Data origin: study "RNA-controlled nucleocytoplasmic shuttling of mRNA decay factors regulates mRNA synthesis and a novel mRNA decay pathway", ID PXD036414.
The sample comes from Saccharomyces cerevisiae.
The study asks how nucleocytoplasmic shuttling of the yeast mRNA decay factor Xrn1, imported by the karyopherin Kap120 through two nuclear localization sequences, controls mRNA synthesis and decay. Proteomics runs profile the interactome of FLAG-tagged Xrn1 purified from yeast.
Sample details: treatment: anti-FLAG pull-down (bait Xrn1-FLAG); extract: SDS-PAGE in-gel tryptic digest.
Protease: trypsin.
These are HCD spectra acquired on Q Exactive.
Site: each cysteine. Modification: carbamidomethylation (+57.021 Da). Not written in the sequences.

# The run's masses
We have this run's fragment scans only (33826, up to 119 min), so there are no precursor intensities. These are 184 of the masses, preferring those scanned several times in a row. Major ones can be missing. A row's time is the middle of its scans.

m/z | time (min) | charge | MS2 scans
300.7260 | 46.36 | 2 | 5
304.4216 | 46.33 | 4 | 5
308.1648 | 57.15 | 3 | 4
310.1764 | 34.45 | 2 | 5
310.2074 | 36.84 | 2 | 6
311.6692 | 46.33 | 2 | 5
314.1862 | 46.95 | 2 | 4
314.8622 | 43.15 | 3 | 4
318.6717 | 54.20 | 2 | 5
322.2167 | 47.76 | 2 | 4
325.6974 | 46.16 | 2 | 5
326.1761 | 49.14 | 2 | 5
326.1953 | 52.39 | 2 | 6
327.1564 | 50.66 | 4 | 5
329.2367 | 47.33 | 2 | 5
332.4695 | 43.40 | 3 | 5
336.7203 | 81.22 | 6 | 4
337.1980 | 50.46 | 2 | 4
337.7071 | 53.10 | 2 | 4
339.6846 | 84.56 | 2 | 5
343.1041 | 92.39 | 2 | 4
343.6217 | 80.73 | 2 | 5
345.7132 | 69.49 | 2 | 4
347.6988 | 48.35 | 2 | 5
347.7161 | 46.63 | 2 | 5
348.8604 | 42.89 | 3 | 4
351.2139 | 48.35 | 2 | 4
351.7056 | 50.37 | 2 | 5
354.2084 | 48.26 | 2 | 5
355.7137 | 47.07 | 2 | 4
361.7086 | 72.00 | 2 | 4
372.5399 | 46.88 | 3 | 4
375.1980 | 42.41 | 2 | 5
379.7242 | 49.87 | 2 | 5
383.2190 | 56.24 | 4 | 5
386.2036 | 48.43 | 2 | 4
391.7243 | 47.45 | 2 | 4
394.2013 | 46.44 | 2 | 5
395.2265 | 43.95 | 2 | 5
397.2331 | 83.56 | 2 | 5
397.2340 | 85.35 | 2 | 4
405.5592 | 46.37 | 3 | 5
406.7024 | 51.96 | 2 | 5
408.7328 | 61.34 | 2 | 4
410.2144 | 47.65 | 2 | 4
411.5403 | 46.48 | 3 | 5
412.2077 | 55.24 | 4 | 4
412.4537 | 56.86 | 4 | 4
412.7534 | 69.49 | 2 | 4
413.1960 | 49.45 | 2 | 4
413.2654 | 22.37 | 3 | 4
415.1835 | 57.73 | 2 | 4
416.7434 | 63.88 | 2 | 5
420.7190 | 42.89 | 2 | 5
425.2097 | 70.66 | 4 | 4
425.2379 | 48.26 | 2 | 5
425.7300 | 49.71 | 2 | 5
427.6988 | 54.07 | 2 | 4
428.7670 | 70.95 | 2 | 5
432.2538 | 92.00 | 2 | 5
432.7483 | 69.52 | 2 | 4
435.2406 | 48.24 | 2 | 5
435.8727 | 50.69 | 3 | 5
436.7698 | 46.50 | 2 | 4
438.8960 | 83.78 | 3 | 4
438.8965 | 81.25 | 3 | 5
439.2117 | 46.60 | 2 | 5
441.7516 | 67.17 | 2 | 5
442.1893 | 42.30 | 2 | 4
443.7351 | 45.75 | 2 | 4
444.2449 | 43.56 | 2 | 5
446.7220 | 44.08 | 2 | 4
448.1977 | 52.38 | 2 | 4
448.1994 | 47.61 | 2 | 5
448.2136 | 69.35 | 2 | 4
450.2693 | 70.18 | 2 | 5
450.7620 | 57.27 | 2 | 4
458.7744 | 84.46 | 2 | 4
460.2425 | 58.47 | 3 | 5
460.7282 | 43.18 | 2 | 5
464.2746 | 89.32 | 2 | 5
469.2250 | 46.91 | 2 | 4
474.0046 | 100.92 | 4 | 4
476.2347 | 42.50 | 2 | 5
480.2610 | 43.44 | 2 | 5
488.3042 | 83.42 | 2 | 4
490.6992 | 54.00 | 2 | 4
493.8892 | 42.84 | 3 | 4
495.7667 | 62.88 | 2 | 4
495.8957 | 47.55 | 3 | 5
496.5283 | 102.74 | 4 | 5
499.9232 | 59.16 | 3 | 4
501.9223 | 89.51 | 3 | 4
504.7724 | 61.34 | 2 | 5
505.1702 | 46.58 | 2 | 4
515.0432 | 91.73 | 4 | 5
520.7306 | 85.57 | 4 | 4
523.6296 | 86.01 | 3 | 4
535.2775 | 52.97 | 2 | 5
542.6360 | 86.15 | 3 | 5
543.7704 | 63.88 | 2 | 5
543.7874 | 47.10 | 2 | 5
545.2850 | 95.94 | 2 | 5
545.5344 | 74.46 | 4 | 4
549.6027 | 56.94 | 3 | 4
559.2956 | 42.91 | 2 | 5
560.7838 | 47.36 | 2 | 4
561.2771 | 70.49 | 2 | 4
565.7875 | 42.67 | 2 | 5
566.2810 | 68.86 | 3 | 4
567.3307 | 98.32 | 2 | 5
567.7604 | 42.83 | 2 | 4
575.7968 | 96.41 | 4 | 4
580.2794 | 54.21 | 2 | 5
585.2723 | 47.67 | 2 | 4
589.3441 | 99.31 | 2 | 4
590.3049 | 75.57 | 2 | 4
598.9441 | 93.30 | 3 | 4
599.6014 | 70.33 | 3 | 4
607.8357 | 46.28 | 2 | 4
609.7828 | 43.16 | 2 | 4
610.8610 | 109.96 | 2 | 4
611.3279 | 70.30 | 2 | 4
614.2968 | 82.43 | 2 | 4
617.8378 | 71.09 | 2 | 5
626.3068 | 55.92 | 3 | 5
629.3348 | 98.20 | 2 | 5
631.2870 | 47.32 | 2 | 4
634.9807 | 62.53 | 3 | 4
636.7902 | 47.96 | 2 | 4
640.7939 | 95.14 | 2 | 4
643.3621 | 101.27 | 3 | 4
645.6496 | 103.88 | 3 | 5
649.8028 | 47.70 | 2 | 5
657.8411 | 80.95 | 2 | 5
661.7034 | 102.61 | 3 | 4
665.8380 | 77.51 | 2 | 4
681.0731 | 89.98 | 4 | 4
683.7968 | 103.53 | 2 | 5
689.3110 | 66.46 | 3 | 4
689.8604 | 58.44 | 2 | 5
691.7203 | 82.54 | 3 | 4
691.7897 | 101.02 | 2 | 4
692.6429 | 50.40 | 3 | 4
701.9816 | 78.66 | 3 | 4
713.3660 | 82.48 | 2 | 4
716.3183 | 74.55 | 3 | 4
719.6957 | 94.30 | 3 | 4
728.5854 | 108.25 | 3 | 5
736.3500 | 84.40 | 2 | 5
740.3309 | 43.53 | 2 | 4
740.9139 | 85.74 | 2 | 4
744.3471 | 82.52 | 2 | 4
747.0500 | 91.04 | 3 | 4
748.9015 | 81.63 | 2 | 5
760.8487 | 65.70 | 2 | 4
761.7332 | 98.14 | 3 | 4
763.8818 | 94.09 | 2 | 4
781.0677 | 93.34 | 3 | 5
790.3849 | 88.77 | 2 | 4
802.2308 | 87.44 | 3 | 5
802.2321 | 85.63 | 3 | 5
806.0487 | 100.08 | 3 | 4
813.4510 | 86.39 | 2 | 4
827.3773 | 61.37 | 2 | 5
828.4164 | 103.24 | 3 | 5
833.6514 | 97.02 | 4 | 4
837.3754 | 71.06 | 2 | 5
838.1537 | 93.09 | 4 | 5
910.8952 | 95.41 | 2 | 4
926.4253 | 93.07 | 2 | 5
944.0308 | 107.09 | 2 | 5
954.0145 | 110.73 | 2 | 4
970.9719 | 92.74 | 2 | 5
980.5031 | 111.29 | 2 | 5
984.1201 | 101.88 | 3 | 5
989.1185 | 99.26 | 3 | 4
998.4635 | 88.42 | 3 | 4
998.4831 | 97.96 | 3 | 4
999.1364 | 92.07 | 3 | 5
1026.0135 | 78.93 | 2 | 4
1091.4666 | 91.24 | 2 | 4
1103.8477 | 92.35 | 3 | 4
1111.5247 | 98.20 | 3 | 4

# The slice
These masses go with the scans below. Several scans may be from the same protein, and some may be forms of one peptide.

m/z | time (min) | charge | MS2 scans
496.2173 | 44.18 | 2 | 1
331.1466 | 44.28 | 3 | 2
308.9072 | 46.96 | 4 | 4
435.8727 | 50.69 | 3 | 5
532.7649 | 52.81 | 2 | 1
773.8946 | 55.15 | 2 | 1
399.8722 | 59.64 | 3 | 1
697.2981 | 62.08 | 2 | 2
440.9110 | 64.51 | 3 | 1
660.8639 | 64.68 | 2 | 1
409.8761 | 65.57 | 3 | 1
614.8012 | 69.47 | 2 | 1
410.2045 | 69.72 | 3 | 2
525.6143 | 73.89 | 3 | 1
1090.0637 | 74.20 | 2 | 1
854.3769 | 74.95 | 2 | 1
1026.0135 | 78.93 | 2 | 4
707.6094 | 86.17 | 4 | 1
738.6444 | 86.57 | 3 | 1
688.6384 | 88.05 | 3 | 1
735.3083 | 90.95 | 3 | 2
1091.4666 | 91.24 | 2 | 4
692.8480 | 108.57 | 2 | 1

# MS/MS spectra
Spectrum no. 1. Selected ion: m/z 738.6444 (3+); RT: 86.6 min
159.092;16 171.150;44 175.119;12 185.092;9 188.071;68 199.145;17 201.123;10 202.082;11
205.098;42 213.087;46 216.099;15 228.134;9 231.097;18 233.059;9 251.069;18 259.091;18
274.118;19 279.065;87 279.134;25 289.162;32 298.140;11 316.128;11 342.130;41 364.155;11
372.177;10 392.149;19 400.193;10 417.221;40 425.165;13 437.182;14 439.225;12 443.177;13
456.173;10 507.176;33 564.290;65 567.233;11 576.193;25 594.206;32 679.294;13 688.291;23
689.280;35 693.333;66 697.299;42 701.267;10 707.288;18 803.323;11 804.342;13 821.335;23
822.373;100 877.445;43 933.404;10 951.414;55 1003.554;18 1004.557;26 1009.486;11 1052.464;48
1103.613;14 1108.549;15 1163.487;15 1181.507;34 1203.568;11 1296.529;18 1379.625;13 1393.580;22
Proposed sequence: M[Dioxidation]DLDSINPDETEEEFQNR
Confidence: 90%
Identified fragments: {"175.119": "y1", "185.092": "int(PD-CO)", "201.123": "int(SI)", "213.087": "int(PD)", "228.134": "int(IN)", "231.097": "int(ET)", "251.069": "a2", "259.091": "int(EE)", "279.065": "b2", "289.162": "y2", "342.130": "int(PDE)", "364.155": "a3", "392.149": "b3", "400.193": "y3-NH3", "417.221": "y3", "443.177": "int(PDET)", "456.173": "int(NPDE)", "507.176": "b4", "564.290": "y4", "576.193": "b5-H2O", "594.206": "b5", "679.294": "a6", "688.291": "y11-H2O²⁺", "689.280": "b6-H2O", "693.333": "y5", "697.299": "y11²⁺", "701.267": "int(PDETEE)", "707.288": "b6", "803.323": "b7-H2O", "821.335": "b7", "822.373": "y6", "933.404": "y7-H2O", "951.414": "y7", "1052.464": "y8", "1163.487": "y9-H2O", "1181.507": "y9", "1296.529": "y10", "1393.580": "y11"}

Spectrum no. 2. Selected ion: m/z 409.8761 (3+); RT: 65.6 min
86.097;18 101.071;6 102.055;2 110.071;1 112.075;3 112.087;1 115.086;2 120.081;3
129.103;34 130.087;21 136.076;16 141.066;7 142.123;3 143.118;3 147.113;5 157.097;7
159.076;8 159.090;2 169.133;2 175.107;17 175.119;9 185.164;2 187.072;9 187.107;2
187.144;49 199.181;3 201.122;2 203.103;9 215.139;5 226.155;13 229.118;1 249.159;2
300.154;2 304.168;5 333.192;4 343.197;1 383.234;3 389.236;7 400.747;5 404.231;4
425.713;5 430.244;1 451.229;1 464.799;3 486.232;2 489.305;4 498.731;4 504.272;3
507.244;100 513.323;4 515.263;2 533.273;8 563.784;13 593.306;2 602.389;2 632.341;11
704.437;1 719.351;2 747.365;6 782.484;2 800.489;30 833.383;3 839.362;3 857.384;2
Proposed sequence: TIYNERFER
Confidence: 99%
Identified fragments: {"86.097": "L/I immonium", "102.055": "E immonium", "112.087": "R-NH3 immonium", "120.081": "F immonium", "136.076": "Y immonium", "175.119": "y1", "187.144": "a2", "215.139": "b2", "304.168": "y4²⁺", "425.713": "y6²⁺", "451.229": "y3", "498.731": "y7-NH3²⁺", "507.244": "y7²⁺", "563.784": "y8²⁺", "719.351": "y5-NH3", "833.383": "y6-NH3"}
Probably co-isolated: TTPKPTLTQLK, 3+, precursor 409.92. Ions: y1 147.113, b2 203.103, b3 300.154, y4 489.305, y5 602.389, y7 800.489

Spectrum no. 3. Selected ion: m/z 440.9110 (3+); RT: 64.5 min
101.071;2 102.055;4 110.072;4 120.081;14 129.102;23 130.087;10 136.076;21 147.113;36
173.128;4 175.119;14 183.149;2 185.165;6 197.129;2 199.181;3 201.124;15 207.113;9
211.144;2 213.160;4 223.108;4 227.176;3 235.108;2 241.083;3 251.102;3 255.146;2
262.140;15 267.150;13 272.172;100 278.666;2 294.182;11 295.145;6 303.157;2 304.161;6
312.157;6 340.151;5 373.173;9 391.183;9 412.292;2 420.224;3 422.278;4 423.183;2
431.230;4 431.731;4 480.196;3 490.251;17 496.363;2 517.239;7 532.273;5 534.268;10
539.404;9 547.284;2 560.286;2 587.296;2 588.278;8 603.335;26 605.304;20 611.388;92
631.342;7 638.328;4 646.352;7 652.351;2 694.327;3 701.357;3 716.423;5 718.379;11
Proposed sequence: KYQNAIIVEDK
Confidence: 99%
Identified fragments: {"101.071": "Q immonium", "102.055": "E immonium", "129.102": "y1-H2O", "130.087": "y1-NH3", "136.076": "Y immonium", "147.113": "y1", "262.140": "y2", "303.157": "b5²⁺", "373.173": "y3-H2O", "391.183": "y3", "420.224": "b3", "490.251": "y4", "517.239": "b4-NH3", "534.268": "b4", "587.296": "b5-H2O", "588.278": "b5-NH3", "603.335": "y5", "605.304": "b5", "701.357": "b6-NH3", "716.423": "y6"}

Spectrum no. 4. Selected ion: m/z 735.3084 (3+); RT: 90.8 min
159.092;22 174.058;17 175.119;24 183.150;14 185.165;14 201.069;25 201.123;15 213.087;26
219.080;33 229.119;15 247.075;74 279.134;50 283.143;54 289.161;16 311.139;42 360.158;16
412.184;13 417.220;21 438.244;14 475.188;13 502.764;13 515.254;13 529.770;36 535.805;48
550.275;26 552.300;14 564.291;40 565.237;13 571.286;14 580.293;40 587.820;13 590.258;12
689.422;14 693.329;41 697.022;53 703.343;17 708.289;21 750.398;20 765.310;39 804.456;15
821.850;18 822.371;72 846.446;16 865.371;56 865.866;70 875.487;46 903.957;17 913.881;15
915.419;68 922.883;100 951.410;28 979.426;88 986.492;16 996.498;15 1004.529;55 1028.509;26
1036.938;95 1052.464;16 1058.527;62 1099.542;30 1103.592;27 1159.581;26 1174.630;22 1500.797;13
Against scan 1, this peptide measures about 10.01 Da lighter. Shared peaks include scan 1's y1, y2, y3, y4, y5, y6, y7 and y8.
Proposed sequence: MDLDSINPDETEEEFQNR + a sodium ion in place of a proton (+21.982 Da) (site open)
Confidence: 90%
Identified fragments: {"175.119": "y1", "201.123": "int(SI)", "219.080": "a2", "229.119": "int(DL)", "247.075": "b2", "289.161": "y2", "360.158": "b3", "417.220": "y3", "475.188": "b4", "564.291": "y4", "693.329": "y5", "708.289": "y11²⁺", "765.310": "y12²⁺", "821.850": "y13²⁺", "822.371": "y6", "865.371": "y14²⁺", "865.866": "y14²⁺ M+1", "913.881": "y15-H2O²⁺", "922.883": "y15²⁺", "951.410": "y7", "979.426": "y16²⁺", "1036.938": "y17²⁺", "1052.464": "y8"}

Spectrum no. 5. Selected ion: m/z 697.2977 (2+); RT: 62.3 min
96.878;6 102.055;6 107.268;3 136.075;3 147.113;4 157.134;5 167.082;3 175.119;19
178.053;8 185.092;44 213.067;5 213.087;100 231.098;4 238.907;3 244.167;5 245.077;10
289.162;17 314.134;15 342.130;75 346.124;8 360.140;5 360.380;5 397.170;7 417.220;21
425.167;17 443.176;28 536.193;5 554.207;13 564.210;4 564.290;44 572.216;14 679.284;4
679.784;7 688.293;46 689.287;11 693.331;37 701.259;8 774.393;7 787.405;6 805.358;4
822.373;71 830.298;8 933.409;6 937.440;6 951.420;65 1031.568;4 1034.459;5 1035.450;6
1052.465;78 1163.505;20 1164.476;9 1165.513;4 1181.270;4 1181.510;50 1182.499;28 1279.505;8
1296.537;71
Compared with scan 4, this peptide measures about 810.32 Da lighter. Shared peaks include scan 4's y1, y2, y3, y4, y5, y6, y7 and y8.
Proposed sequence: PDETEEEFQNR
Confidence: 99%
Identified fragments: {"102.055": "E immonium", "175.119": "y1", "185.092": "a2", "213.087": "b2", "231.098": "int(ET)", "245.077": "int(DE)", "289.162": "y2", "314.134": "a3", "342.130": "b3", "346.124": "int(DET)", "360.140": "int(ETE)", "417.220": "y3", "425.167": "b4-H2O", "443.176": "b4", "554.207": "b5-H2O", "564.290": "y4", "572.216": "b5", "688.293": "precursor-H2O²⁺", "693.331": "y5", "701.259": "b6", "822.373": "y6", "830.298": "b7", "933.409": "y7-H2O", "951.420": "y7", "1034.459": "y8-H2O", "1035.450": "y8-NH3", "1052.465": "y8", "1163.505": "y9-H2O", "1164.476": "y9-NH3", "1181.510": "y9", "1279.505": "y10-NH3", "1296.537": "y10"}

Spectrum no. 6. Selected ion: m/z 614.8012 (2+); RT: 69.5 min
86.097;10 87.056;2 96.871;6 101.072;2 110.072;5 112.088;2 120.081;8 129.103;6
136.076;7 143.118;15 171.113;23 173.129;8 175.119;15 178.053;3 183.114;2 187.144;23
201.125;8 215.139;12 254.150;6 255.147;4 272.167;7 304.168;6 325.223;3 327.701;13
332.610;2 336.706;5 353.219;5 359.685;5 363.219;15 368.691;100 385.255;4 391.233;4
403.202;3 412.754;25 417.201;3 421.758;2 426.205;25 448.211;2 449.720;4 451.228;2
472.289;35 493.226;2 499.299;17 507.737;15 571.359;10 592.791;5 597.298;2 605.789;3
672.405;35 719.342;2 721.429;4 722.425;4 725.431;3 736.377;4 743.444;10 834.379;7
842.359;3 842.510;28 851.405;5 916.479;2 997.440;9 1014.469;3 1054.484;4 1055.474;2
Against scan 2, this peptide measures about 0.98 Da heavier. Recurring here: that scan's b2, y1, y3 and y4²⁺. Moved by the same mass, divided by the ion's charge: scan 2's y6²⁺ to 426.205, y7²⁺ to 507.737.
Proposed sequence: TIYN[Deamidated]ERFER
Confidence: 99%
Identified fragments: {"86.097": "L/I immonium", "112.088": "R-NH3 immonium", "120.081": "F immonium", "136.076": "Y immonium", "175.119": "y1", "187.144": "a2", "215.139": "b2", "304.168": "y4²⁺", "359.685": "y5-H2O²⁺", "368.691": "y5²⁺", "417.201": "y6-H2O²⁺", "426.205": "y6²⁺", "451.228": "y3", "493.226": "b4", "507.737": "y7²⁺", "605.789": "precursor-H2O²⁺", "719.342": "y5-NH3", "736.377": "y5", "834.379": "y6-NH3", "851.405": "y6", "997.440": "y7-NH3", "1014.469": "y7", "1054.484": "b8"}

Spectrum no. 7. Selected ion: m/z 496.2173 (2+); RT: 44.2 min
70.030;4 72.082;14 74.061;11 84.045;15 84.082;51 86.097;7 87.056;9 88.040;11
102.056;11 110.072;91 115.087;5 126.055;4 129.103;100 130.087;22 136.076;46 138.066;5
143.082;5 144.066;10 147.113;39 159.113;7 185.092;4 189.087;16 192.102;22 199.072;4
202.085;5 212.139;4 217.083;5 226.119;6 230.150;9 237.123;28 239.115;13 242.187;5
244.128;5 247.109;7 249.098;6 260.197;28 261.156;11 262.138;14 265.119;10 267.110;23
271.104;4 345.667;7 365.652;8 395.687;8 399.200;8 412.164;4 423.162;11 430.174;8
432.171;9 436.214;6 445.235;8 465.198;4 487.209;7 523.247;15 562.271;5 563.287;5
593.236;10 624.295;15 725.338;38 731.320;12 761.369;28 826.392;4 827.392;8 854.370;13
Proposed sequence: HEYYHDK
Confidence: 99%
Identified fragments: {"84.045": "E-H2O immonium", "84.082": "K-NH3 immonium", "88.040": "D immonium", "102.056": "E immonium", "110.072": "H immonium", "129.103": "y1-H2O", "130.087": "y1-NH3", "136.076": "Y immonium", "147.113": "y1", "239.115": "a2", "244.128": "y2-H2O", "249.098": "b2-H2O", "262.138": "y2", "267.110": "b2", "365.652": "b5²⁺", "399.200": "y3", "412.164": "b3-H2O", "423.162": "b6²⁺", "430.174": "b3", "487.209": "precursor-H2O²⁺", "593.236": "b4", "854.370": "y6"}

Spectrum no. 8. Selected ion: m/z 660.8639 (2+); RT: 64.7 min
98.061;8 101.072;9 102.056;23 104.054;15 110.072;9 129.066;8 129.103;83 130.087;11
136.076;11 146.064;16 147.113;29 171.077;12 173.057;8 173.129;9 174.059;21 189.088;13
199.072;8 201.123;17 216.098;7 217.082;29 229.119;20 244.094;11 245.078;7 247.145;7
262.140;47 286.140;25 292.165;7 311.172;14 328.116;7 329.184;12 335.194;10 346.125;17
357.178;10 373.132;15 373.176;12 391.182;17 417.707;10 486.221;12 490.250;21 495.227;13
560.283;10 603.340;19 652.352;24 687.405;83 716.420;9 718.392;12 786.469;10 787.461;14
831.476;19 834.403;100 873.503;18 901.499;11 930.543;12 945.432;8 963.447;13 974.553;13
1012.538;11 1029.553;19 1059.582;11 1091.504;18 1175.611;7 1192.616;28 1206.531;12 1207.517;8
The same neutral mass as scan 3, in a different charge state and at about the same time. Shared peaks include that scan's y1, y2, y3, y4, y5 and y6.
Proposed sequence: KYQNAIIVEDK
Confidence: 99%
Identified fragments: {"101.072": "Q immonium", "102.056": "E immonium", "129.103": "y1-H2O", "130.087": "y1-NH3", "136.076": "Y immonium", "147.113": "y1", "262.140": "y2", "292.165": "b2", "373.176": "y3-H2O", "391.182": "y3", "490.250": "y4", "603.340": "y5", "652.352": "precursor-NH3²⁺", "716.420": "y6", "718.392": "b6", "787.461": "y7", "831.476": "b7", "901.499": "y8", "930.543": "b8", "1012.538": "y9-NH3", "1029.553": "y9", "1059.582": "b9", "1175.611": "y10-NH3", "1192.616": "y10"}
Probably co-isolated: TDETSVPLTSAAK, 2+, precursor 660.34. Ions: b2 217.082, b3 346.125, y7 687.405, y8 786.469, y9 873.503, y10 974.553

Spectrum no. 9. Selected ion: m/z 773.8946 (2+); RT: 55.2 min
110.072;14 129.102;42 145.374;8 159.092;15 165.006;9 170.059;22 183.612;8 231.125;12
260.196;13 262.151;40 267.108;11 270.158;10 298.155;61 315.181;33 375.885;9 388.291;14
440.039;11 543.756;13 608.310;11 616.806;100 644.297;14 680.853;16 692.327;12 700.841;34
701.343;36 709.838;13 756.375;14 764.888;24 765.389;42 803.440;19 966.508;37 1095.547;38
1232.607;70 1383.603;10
Proposed sequence: WKHEYYHDKLK
Confidence: 99%
Identified fragments: {"110.072": "H immonium", "129.102": "y1-H2O", "159.092": "W immonium", "260.196": "y2", "267.108": "int(HE)", "298.155": "b2-NH3", "315.181": "b2", "388.291": "y3", "616.806": "y9²⁺", "644.297": "b9²⁺", "680.853": "y10²⁺", "692.327": "b10-NH3²⁺", "700.841": "b10²⁺", "701.343": "b10²⁺ M+1", "764.888": "precursor-H2O²⁺", "765.389": "precursor-H2O²⁺ M+1", "803.440": "y6", "966.508": "y7", "1095.547": "y8", "1232.607": "y9"}

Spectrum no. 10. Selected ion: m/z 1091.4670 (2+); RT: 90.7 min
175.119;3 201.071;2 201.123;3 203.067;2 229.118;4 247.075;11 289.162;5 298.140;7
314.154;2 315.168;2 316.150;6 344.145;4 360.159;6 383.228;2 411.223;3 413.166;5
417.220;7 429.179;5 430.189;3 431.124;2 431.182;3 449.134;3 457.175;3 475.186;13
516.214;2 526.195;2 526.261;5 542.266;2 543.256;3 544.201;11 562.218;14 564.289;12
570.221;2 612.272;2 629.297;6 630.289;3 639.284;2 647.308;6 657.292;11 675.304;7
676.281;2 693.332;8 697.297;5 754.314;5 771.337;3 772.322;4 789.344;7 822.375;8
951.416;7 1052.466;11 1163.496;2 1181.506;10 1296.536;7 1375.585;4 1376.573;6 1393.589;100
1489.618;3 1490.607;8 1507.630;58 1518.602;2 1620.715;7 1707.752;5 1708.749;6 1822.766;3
Against scan 4, this peptide measures about 21.98 Da lighter. The peaks in common include scan 4's y1, y2, y3, y4, y5, y6, y7 and y8. Moved by the same mass, divided by the ion's charge: that scan's y11²⁺ to 697.297, y12²⁺ to 754.314.
Proposed sequence: MDLDSINPDETEEEFQNR
Confidence: 99%
Identified fragments: {"175.119": "y1", "201.123": "int(SI)", "203.067": "int(DS)", "229.118": "int(DL)", "247.075": "b2", "289.162": "y2", "298.140": "int(LDS-H2O)", "315.168": "int(SIN)", "316.150": "int(LDS)", "344.145": "int(DLD)", "360.159": "b3", "417.220": "y3", "457.175": "b4-H2O", "475.186": "b4", "562.218": "b5", "564.289": "y4", "647.308": "a6", "657.292": "b6-H2O", "675.304": "b6", "693.332": "y5", "697.297": "y11²⁺", "754.314": "y12²⁺", "771.337": "b7-H2O", "772.322": "b7-NH3", "789.344": "b7", "822.375": "y6", "951.416": "y7", "1052.466": "y8", "1163.496": "y9-H2O", "1181.506": "y9", "1296.536": "y10", "1375.585": "y11-H2O", "1376.573": "y11-NH3", "1393.589": "y11", "1490.607": "y12-NH3", "1507.630": "y12", "1620.715": "y13", "1707.752": "y14", "1708.749": "y14 M+1", "1822.766": "y15"}

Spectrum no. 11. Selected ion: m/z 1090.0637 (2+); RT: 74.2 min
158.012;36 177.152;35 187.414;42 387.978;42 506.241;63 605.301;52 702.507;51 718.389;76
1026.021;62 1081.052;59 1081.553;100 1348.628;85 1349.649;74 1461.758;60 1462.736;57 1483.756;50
Against scan 8, the neutral mass is about 858.40 Da heavier. Shared peaks include that scan's b6. Shifted by that mass: that scan's y4 to 1348.628 (y11 here), y5 to 1461.758 (y12 here).
Proposed sequence: KYQNAIIVEDKEELETEK
Confidence: 90%
Identified fragments: {"506.241": "y4", "605.301": "b5", "718.389": "b6", "1026.021": "y17²⁺", "1081.052": "precursor-H2O²⁺", "1081.553": "precursor-NH3²⁺", "1348.628": "y11", "1461.758": "y12"}

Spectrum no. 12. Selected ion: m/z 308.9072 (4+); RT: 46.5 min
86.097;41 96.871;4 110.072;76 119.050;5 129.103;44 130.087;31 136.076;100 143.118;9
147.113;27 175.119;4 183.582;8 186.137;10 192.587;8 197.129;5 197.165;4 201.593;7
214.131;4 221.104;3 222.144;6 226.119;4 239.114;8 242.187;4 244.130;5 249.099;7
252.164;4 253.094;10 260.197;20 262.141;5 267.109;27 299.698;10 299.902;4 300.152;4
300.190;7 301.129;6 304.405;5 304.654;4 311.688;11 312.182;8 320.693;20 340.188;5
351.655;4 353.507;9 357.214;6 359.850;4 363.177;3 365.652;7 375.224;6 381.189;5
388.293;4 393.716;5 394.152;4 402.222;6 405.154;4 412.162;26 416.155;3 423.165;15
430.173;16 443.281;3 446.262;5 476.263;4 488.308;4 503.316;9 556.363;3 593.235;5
Against scan 7, the neutral mass is about 241.18 Da heavier. The peaks in common include that scan's b2, b3, b4, b5²⁺, b6²⁺ and y1. Shifted by that mass: scan 7's y2 to 503.316 (y4 here).
Proposed sequence: HEYYHDKLK
Confidence: 99%
Identified fragments: {"86.097": "L/I immonium", "110.072": "H immonium", "129.103": "y1-H2O", "130.087": "y1-NH3", "136.076": "Y immonium", "147.113": "y1", "186.137": "y3-NH3²⁺", "214.131": "y5³⁺", "239.114": "a2", "242.187": "y2-H2O", "244.130": "int(DK)", "249.099": "b2-H2O", "252.164": "y4²⁺", "253.094": "int(HD)", "260.197": "y2", "267.109": "b2", "301.129": "int(YH)", "304.405": "precursor-H2O⁴⁺", "304.654": "precursor-NH3⁴⁺", "311.688": "y5-H2O²⁺", "312.182": "y5-NH3²⁺", "320.693": "y5²⁺", "357.214": "int(DKL)", "365.652": "b5²⁺", "381.189": "int(HDK)", "388.293": "y3", "393.716": "y6-NH3²⁺", "402.222": "y6²⁺", "412.162": "b3-H2O", "416.155": "int(YHD)", "423.165": "b6²⁺", "430.173": "b3", "503.316": "y4", "593.235": "b4"}

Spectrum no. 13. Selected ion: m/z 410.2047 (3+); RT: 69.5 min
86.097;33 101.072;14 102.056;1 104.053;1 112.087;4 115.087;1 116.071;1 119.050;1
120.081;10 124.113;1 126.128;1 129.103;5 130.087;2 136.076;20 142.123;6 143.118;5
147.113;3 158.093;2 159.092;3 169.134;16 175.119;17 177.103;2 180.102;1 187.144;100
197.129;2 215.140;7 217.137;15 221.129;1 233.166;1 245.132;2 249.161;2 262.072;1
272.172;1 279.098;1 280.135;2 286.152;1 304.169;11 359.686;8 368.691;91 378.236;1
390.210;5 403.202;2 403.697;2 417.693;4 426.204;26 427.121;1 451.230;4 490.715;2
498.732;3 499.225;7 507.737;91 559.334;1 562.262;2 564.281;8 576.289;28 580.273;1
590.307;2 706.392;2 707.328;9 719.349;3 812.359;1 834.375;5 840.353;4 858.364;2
Same neutral mass as scan 6, in a different charge state and at about the same time. Shared peaks include that scan's b2, y1, y3, y4²⁺, y5²⁺, y6²⁺ and y7²⁺.
Proposed sequence: TIYN[Deamidated]ERFER
Confidence: 99%
Identified fragments: {"86.097": "L/I immonium", "102.056": "E immonium", "112.087": "R-NH3 immonium", "120.081": "F immonium", "136.076": "Y immonium", "158.093": "y1-NH3", "175.119": "y1", "187.144": "a2", "197.129": "b2-H2O", "215.140": "b2", "279.098": "int(YN[Deamidated])", "286.152": "y2-H2O", "304.169": "y4²⁺", "359.686": "y5-H2O²⁺", "368.691": "y5²⁺", "417.693": "y6-NH3²⁺", "426.204": "y6²⁺", "451.230": "y3", "498.732": "y7-H2O²⁺", "499.225": "y7-NH3²⁺", "507.737": "y7²⁺", "562.262": "int(ERFE)", "564.281": "y8²⁺", "590.307": "y4-NH3", "719.349": "y5-NH3", "834.375": "y6-NH3"}

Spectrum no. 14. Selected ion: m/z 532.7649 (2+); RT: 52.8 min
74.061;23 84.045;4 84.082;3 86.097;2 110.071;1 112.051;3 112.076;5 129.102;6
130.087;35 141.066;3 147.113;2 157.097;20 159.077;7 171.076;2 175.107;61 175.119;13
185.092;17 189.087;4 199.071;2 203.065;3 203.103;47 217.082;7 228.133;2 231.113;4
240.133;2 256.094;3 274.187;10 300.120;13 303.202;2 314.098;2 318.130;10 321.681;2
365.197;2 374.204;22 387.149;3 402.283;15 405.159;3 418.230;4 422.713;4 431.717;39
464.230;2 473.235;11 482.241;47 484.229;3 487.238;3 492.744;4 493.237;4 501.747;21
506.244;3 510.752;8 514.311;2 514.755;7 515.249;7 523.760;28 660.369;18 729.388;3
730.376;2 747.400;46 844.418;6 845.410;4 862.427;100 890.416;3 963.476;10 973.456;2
Proposed sequence: TTDSEEKVR
Confidence: 99%
Identified fragments: {"74.061": "a1", "84.045": "E-H2O immonium", "84.082": "K-NH3 immonium", "175.107": "a2", "175.119": "y1", "185.092": "b2-H2O", "189.087": "int(TD-CO)", "199.071": "int(TD-H2O)", "203.065": "int(DS)", "203.103": "b2", "217.082": "int(TD)", "274.187": "y2", "300.120": "b3-H2O", "318.130": "b3", "321.681": "y5-H2O²⁺", "365.197": "y6-H2O²⁺", "374.204": "y6²⁺", "387.149": "b4-H2O", "402.283": "y3", "405.159": "b4", "422.713": "y7-H2O²⁺", "431.717": "y7²⁺", "473.235": "y8-H2O²⁺", "482.241": "y8²⁺", "523.760": "precursor-H2O²⁺", "660.369": "y5", "729.388": "y6-H2O", "730.376": "y6-NH3", "747.400": "y6", "844.418": "y7-H2O", "862.427": "y7", "890.416": "b8", "963.476": "y8"}

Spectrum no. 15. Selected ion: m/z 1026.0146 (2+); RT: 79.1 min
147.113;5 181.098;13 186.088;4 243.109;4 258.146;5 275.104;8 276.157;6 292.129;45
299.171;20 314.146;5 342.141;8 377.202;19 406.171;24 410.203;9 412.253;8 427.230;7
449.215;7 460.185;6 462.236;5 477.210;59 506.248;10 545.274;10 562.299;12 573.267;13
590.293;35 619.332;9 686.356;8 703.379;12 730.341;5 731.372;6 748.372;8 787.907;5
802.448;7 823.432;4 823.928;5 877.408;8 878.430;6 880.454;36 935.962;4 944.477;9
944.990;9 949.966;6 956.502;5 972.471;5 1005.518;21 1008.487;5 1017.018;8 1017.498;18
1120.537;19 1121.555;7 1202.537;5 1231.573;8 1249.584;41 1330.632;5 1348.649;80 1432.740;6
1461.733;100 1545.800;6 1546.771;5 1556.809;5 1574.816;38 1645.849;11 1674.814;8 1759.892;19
Relative to scan 11, the neutral mass is about 128.10 Da lighter. The peaks in common include that scan's y4, y11 and y12. Shifted by that mass: scan 11's b5 to 477.210 (b4 here), b6 to 590.293 (b5 here).
Proposed sequence: YQNAIIVEDKEELETEK
Confidence: 99%
Identified fragments: {"147.113": "y1", "186.088": "int(NA)", "243.109": "int(QN)", "258.146": "y2-H2O", "275.104": "b2-NH3", "276.157": "y2", "292.129": "b2", "299.171": "int(NAI)", "314.146": "int(QNA)", "377.202": "y3", "406.171": "b3", "412.253": "int(NAII)", "427.230": "int(QNAI)", "449.215": "a4", "460.185": "b4-NH3", "477.210": "b4", "506.248": "y4", "562.299": "a5", "573.267": "b5-NH3", "590.293": "b5", "619.332": "y5", "686.356": "b6-NH3", "703.379": "b6", "731.372": "y12²⁺", "748.372": "y6", "787.907": "y13²⁺", "802.448": "b7", "823.432": "y14²⁺", "823.928": "y14²⁺ M+1", "877.408": "y7", "880.454": "y15²⁺", "935.962": "y16-NH3²⁺", "944.477": "y16²⁺", "1005.518": "y8", "1017.018": "precursor-H2O²⁺", "1017.498": "precursor-NH3²⁺", "1120.537": "y9", "1231.573": "y10-H2O", "1249.584": "y10", "1330.632": "y11-H2O", "1348.649": "y11", "1461.733": "y12", "1545.800": "b13", "1556.809": "y13-H2O", "1574.816": "y13", "1645.849": "y14", "1674.814": "b14", "1759.892": "y15"}

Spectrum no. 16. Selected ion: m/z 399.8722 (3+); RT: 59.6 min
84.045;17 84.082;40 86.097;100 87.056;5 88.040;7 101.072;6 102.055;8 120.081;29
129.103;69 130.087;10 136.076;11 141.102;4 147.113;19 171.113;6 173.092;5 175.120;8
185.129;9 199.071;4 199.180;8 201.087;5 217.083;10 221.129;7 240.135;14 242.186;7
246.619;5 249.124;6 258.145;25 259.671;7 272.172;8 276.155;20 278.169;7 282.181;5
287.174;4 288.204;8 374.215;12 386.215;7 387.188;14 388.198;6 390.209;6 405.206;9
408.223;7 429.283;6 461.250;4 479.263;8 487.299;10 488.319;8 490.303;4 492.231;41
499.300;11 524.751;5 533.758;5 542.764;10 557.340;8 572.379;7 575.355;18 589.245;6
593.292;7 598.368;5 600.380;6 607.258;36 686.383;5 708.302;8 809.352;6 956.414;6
Proposed sequence: LKFTTDSEEK
Confidence: 99%
Identified fragments: {"84.045": "E-H2O immonium", "84.082": "K-NH3 immonium", "86.097": "L/I immonium", "88.040": "D immonium", "102.055": "E immonium", "120.081": "F immonium", "129.103": "y1-H2O", "130.087": "y1-NH3", "147.113": "y1", "199.071": "int(TD-H2O)", "217.083": "int(TD)", "221.129": "int(FT-CO)", "242.186": "b2", "246.619": "y4²⁺", "249.124": "int(FT)", "258.145": "y2-H2O", "276.155": "y2", "287.174": "b5-H2O²⁺", "387.188": "y3-H2O", "490.303": "b4", "492.231": "y4", "533.758": "y9-H2O²⁺", "542.764": "y9²⁺", "589.245": "y5-H2O", "607.258": "y5", "708.302": "y6", "809.352": "y7", "956.414": "y8"}

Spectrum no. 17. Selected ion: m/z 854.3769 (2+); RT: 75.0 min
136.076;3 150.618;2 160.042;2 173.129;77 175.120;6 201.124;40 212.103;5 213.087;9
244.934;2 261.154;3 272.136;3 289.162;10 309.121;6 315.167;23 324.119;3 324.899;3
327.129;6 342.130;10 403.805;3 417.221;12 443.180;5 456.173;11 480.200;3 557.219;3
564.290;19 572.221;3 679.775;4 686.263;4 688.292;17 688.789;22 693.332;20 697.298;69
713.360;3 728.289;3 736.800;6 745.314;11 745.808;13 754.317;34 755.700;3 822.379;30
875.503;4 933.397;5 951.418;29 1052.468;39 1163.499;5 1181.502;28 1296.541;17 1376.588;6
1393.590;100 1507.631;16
Against scan 5, the neutral mass is about 314.16 Da heavier. Shared peaks include that scan's y3, y4, y5, y6, y7, y8, y9 and y10.
Proposed sequence: SINPDETEEEFQNR
Confidence: 99%
Identified fragments: {"173.129": "a2", "175.120": "y1", "201.124": "b2", "212.103": "int(NP)", "213.087": "int(PD)", "272.136": "y2-NH3", "289.162": "y2", "315.167": "b3", "324.119": "int(PDE-H2O)", "327.129": "int(NPD)", "342.130": "int(PDE)", "417.221": "y3", "443.180": "int(PDET)", "456.173": "int(NPDE)", "564.290": "y4", "572.221": "int(PDETE)", "688.292": "y11-H2O²⁺", "688.789": "y11-NH3²⁺", "693.332": "y5", "697.298": "y11²⁺", "745.314": "y12-H2O²⁺", "745.808": "y12-NH3²⁺", "754.317": "y12²⁺", "822.379": "y6", "951.418": "y7", "1052.468": "y8", "1163.499": "y9-H2O", "1181.502": "y9", "1296.541": "y10", "1393.590": "y11", "1507.631": "y12"}

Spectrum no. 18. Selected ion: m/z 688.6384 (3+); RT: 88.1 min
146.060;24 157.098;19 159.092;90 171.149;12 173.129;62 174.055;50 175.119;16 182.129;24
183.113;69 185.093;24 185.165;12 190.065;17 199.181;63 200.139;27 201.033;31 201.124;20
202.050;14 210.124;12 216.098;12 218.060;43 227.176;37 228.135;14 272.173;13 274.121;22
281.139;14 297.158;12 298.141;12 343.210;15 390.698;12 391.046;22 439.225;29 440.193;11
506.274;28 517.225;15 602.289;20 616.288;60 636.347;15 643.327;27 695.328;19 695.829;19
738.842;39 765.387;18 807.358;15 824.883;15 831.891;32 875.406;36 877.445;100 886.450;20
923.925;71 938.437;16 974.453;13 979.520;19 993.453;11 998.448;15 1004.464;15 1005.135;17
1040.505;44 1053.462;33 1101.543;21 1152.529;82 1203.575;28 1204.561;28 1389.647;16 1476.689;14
Proposed sequence: GCPSWSWYYPHHYAPR
Confidence: 99%
Identified fragments: {"159.092": "W immonium", "175.119": "y1", "190.065": "a2", "218.060": "b2", "272.173": "y2", "343.210": "y3", "390.698": "y6²⁺", "439.225": "y7²⁺", "506.274": "y4", "602.289": "y9²⁺", "616.288": "y14³⁺", "643.327": "y5", "695.328": "y10²⁺", "695.829": "y10²⁺ M+1", "738.842": "y11²⁺", "831.891": "y12²⁺", "875.406": "y13²⁺", "877.445": "y7", "923.925": "y14²⁺", "1040.505": "y8", "1203.575": "y9", "1389.647": "y10", "1476.689": "y11"}

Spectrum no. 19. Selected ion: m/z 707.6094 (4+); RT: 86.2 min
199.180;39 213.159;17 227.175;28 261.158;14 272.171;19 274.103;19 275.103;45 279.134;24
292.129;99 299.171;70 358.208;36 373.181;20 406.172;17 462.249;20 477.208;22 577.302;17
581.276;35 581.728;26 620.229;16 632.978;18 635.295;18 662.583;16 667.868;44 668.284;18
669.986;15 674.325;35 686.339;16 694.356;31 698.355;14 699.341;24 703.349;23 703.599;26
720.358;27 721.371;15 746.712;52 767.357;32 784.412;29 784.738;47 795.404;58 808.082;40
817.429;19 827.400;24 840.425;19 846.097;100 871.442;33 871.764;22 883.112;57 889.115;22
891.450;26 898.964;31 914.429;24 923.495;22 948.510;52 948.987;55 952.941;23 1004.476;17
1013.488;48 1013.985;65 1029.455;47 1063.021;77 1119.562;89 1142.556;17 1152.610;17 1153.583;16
Relative to scan 15, this peptide measures about 776.39 Da heavier. Recurring here: scan 15's b2, b3 and b4. Moved by the same mass, divided by the ion's charge: that scan's y1 to 923.495 (y7 here), y3 to 1153.583 (y9 here), y12²⁺ to 1119.562 (y18²⁺ here).
Proposed sequence: YQNAIIVEDKEELETEKTIYNER
Confidence: 99%
Identified fragments: {"199.180": "int(II-CO)", "213.159": "int(IV)", "227.175": "int(II)", "275.103": "b2-NH3", "292.129": "b2", "299.171": "int(NAI)", "406.172": "b3", "462.249": "y7²⁺", "477.208": "b4", "577.302": "y9²⁺", "581.276": "y4", "632.978": "y15³⁺", "686.339": "b6-NH3", "694.356": "y5", "698.355": "y11²⁺", "703.349": "precursor-NH3⁴⁺", "703.599": "precursor-NH3⁴⁺ M+1", "746.712": "y18³⁺", "784.412": "y19³⁺", "795.404": "y6", "808.082": "y20³⁺", "827.400": "y13²⁺", "846.097": "y21³⁺", "891.450": "y14²⁺", "923.495": "y7", "1004.476": "y16-H2O²⁺", "1013.488": "y16²⁺", "1013.985": "y16²⁺ M+1", "1063.021": "y17²⁺", "1119.562": "y18²⁺", "1153.583": "y9"}

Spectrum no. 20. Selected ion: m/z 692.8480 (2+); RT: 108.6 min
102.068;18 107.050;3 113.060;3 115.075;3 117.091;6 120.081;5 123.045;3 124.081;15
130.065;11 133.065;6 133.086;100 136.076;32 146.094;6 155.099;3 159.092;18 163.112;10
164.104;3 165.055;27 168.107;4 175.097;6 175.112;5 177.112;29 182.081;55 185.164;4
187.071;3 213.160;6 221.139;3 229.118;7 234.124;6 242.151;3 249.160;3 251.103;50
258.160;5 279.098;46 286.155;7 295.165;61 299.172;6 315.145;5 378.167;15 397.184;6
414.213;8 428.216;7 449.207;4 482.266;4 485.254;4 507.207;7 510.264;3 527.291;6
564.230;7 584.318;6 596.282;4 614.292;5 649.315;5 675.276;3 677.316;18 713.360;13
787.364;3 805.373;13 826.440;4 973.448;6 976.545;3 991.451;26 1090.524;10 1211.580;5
Proposed sequence: DYVEGLQWVLY
Confidence: 99%
Identified fragments: {"136.076": "Y immonium", "159.092": "W immonium", "182.081": "y1", "185.164": "int(VL-CO)", "187.071": "int(EG)", "213.160": "int(VL)", "229.118": "int(VE)", "242.151": "int(LQ)", "251.103": "a2", "258.160": "int(WV-CO)", "279.098": "b2", "286.155": "int(WV)", "295.165": "y2", "299.172": "int(GLQ)", "315.145": "int(QW)", "378.167": "b3", "414.213": "int(QWV)", "428.216": "int(EGLQ)", "485.254": "int(GLQW)", "507.207": "b4", "564.230": "b5", "649.315": "a6", "677.316": "b6", "787.364": "b7-H2O", "805.373": "b7", "973.448": "b8-H2O", "991.451": "b8", "1090.524": "b9"}

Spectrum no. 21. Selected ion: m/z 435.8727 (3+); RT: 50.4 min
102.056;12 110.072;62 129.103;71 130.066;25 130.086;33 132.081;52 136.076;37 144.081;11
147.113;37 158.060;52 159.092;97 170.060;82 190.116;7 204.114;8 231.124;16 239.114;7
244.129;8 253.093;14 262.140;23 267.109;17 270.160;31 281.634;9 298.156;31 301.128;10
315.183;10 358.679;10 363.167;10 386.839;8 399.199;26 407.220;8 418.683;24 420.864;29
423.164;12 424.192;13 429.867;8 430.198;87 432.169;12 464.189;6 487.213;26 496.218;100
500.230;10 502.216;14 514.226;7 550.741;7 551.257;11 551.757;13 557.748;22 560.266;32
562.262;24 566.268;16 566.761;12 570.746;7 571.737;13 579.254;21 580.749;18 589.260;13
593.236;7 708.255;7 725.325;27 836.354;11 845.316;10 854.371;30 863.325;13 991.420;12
Relative to scan 9, this peptide measures about 241.18 Da lighter. The peaks in common include that scan's b2. Moved by the same mass: that scan's y3 to 147.113 (y1 here), y6 to 562.262 (y4 here), y7 to 725.325 (y5 here), y8 to 854.371 (y6 here), y9 to 991.420 (y7 here).
Proposed sequence: WKHEYYHDK
Confidence: 99%
Identified fragments: {"102.056": "E immonium", "110.072": "H immonium", "129.103": "y1-H2O", "130.086": "y1-NH3", "136.076": "Y immonium", "147.113": "y1", "159.092": "W immonium", "239.114": "int(HE-CO)", "244.129": "y2-H2O", "253.093": "int(HD)", "262.140": "y2", "267.109": "int(HE)", "281.634": "y4²⁺", "298.156": "b2-NH3", "301.128": "int(YH)", "315.183": "b2", "363.167": "y5²⁺", "399.199": "y3", "418.683": "y6-H2O²⁺", "429.867": "precursor-H2O³⁺", "430.198": "precursor-NH3³⁺", "487.213": "y7-H2O²⁺", "496.218": "y7²⁺", "514.226": "b7-NH3²⁺", "551.257": "y8-H2O²⁺", "551.757": "y8-NH3²⁺", "560.266": "y8²⁺", "562.262": "y4", "571.737": "b8-NH3²⁺", "593.236": "int(HEYY)", "725.325": "y5", "836.354": "y6-H2O", "854.371": "y6", "991.420": "y7"}

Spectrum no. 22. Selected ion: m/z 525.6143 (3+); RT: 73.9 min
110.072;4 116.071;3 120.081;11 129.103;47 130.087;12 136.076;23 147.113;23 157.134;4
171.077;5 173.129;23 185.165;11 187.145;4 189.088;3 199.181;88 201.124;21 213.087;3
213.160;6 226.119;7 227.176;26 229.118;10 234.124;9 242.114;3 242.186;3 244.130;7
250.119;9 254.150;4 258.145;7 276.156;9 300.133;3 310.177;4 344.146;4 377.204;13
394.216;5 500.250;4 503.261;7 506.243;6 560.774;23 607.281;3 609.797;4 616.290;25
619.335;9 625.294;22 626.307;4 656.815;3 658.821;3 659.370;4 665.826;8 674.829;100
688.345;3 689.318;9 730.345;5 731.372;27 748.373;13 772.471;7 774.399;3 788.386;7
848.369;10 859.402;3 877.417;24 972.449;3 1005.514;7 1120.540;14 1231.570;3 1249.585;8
Against scan 15, the neutral mass is about 476.19 Da lighter. Shared peaks include scan 15's y4, y5, y6, y7, y8, y9, y10 and y12²⁺.
Proposed sequence: IIVEDKEELETEK
Confidence: 90%
Identified fragments: {"129.103": "y1-H2O", "130.087": "y1-NH3", "147.113": "y1", "185.165": "int(IV-CO)", "199.181": "a2", "201.124": "int(VE-CO)", "213.160": "int(IV)", "227.176": "b2", "229.118": "int(VE)", "244.130": "int(DK)", "258.145": "y2-H2O", "276.156": "y2", "344.146": "int(VED)", "377.204": "y3", "503.261": "y8²⁺", "506.243": "y4", "560.774": "y9²⁺", "616.290": "y10-H2O²⁺", "619.335": "y5", "625.294": "y10²⁺", "665.826": "y11-H2O²⁺", "674.829": "y11²⁺", "731.372": "y12²⁺", "748.373": "y6", "859.402": "y7-H2O", "877.417": "y7", "1005.514": "y8", "1120.540": "y9", "1231.570": "y10-H2O", "1249.585": "y10"}

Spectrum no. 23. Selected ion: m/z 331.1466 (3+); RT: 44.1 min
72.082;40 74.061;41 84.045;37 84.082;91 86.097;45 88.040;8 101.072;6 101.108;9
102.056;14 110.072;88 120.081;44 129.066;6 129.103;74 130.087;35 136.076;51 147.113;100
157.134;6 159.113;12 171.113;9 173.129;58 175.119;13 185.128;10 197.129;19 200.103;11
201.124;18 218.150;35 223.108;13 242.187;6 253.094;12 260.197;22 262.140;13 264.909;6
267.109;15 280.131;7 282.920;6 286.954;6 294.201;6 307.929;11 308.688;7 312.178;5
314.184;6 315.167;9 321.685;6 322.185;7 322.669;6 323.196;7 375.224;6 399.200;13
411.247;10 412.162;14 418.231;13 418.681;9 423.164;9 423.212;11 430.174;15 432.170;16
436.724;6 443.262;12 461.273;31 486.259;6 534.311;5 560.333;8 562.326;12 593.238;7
The same neutral mass as scan 7, in a different charge state and at about the same time. Shared peaks include scan 7's b2, b3, b4, b6²⁺, y1, y2 and y3.
Proposed sequence: HEYYHDK
Confidence: 98%
Identified fragments: {"74.061": "y1²⁺", "84.045": "E-H2O immonium", "84.082": "K-NH3 immonium", "88.040": "D immonium", "101.108": "K immonium", "102.056": "E immonium", "110.072": "H immonium", "129.103": "y1-H2O", "130.087": "y1-NH3", "136.076": "Y immonium", "147.113": "y1", "200.103": "y3²⁺", "262.140": "y2", "267.109": "b2", "399.200": "y3", "412.162": "b3-H2O", "418.681": "y6-H2O²⁺", "423.164": "b6²⁺", "430.174": "b3", "593.238": "b4"}

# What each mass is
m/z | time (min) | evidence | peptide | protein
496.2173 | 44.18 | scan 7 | HEYYHDK | XRN1
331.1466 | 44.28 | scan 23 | HEYYHDK | XRN1
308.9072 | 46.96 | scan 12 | HEYYHDKLK | XRN1
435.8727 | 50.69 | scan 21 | WKHEYYHDK | XRN1
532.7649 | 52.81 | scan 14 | TTDSEEKVR | XRN1
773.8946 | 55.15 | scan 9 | WKHEYYHDKLK | XRN1
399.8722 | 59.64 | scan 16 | LKFTTDSEEK | XRN1
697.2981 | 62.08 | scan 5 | PDETEEEFQNR | XRN1
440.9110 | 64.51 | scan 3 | KYQNAIIVEDK | XRN1
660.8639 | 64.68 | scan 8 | KYQNAIIVEDK | XRN1
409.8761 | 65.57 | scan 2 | TIYNERFER | XRN1
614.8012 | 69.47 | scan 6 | TIYN[Deamidated]ERFER | XRN1
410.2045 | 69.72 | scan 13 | TIYN[Deamidated]ERFER | XRN1
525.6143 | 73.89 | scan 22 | IIVEDKEELETEK | XRN1
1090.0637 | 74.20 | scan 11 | KYQNAIIVEDKEELETEK | XRN1
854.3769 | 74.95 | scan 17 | SINPDETEEEFQNR | XRN1
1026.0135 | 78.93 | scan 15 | YQNAIIVEDKEELETEK | XRN1
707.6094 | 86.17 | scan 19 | YQNAIIVEDKEELETEKTIYNER | XRN1
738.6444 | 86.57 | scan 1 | M[Dioxidation]DLDSINPDETEEEFQNR | XRN1
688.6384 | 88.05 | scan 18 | GCPSWSWYYPHHYAPR | XRN1
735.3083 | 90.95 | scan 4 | MDLDSINPDETEEEFQNR with a sodium ion in place of a proton (+21.982 Da) (unlocalised) | XRN1
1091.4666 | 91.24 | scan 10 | MDLDSINPDETEEEFQNR | XRN1
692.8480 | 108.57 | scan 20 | DYVEGLQWVLY | XRN1

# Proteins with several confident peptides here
- Scans 1, 2, 3, 4, 5, 6, 7, 8, 9, 10, 11, 12, 13, 14, 15, 16, 17, 18, 19, 20, 21, 22 and 23: 17 peptides of 5'-3' exoribonuclease 1 (XRN1, P22147). These scans cover residues 457-474, 484-531, 536-546 and 551-566 of its 1528 residues.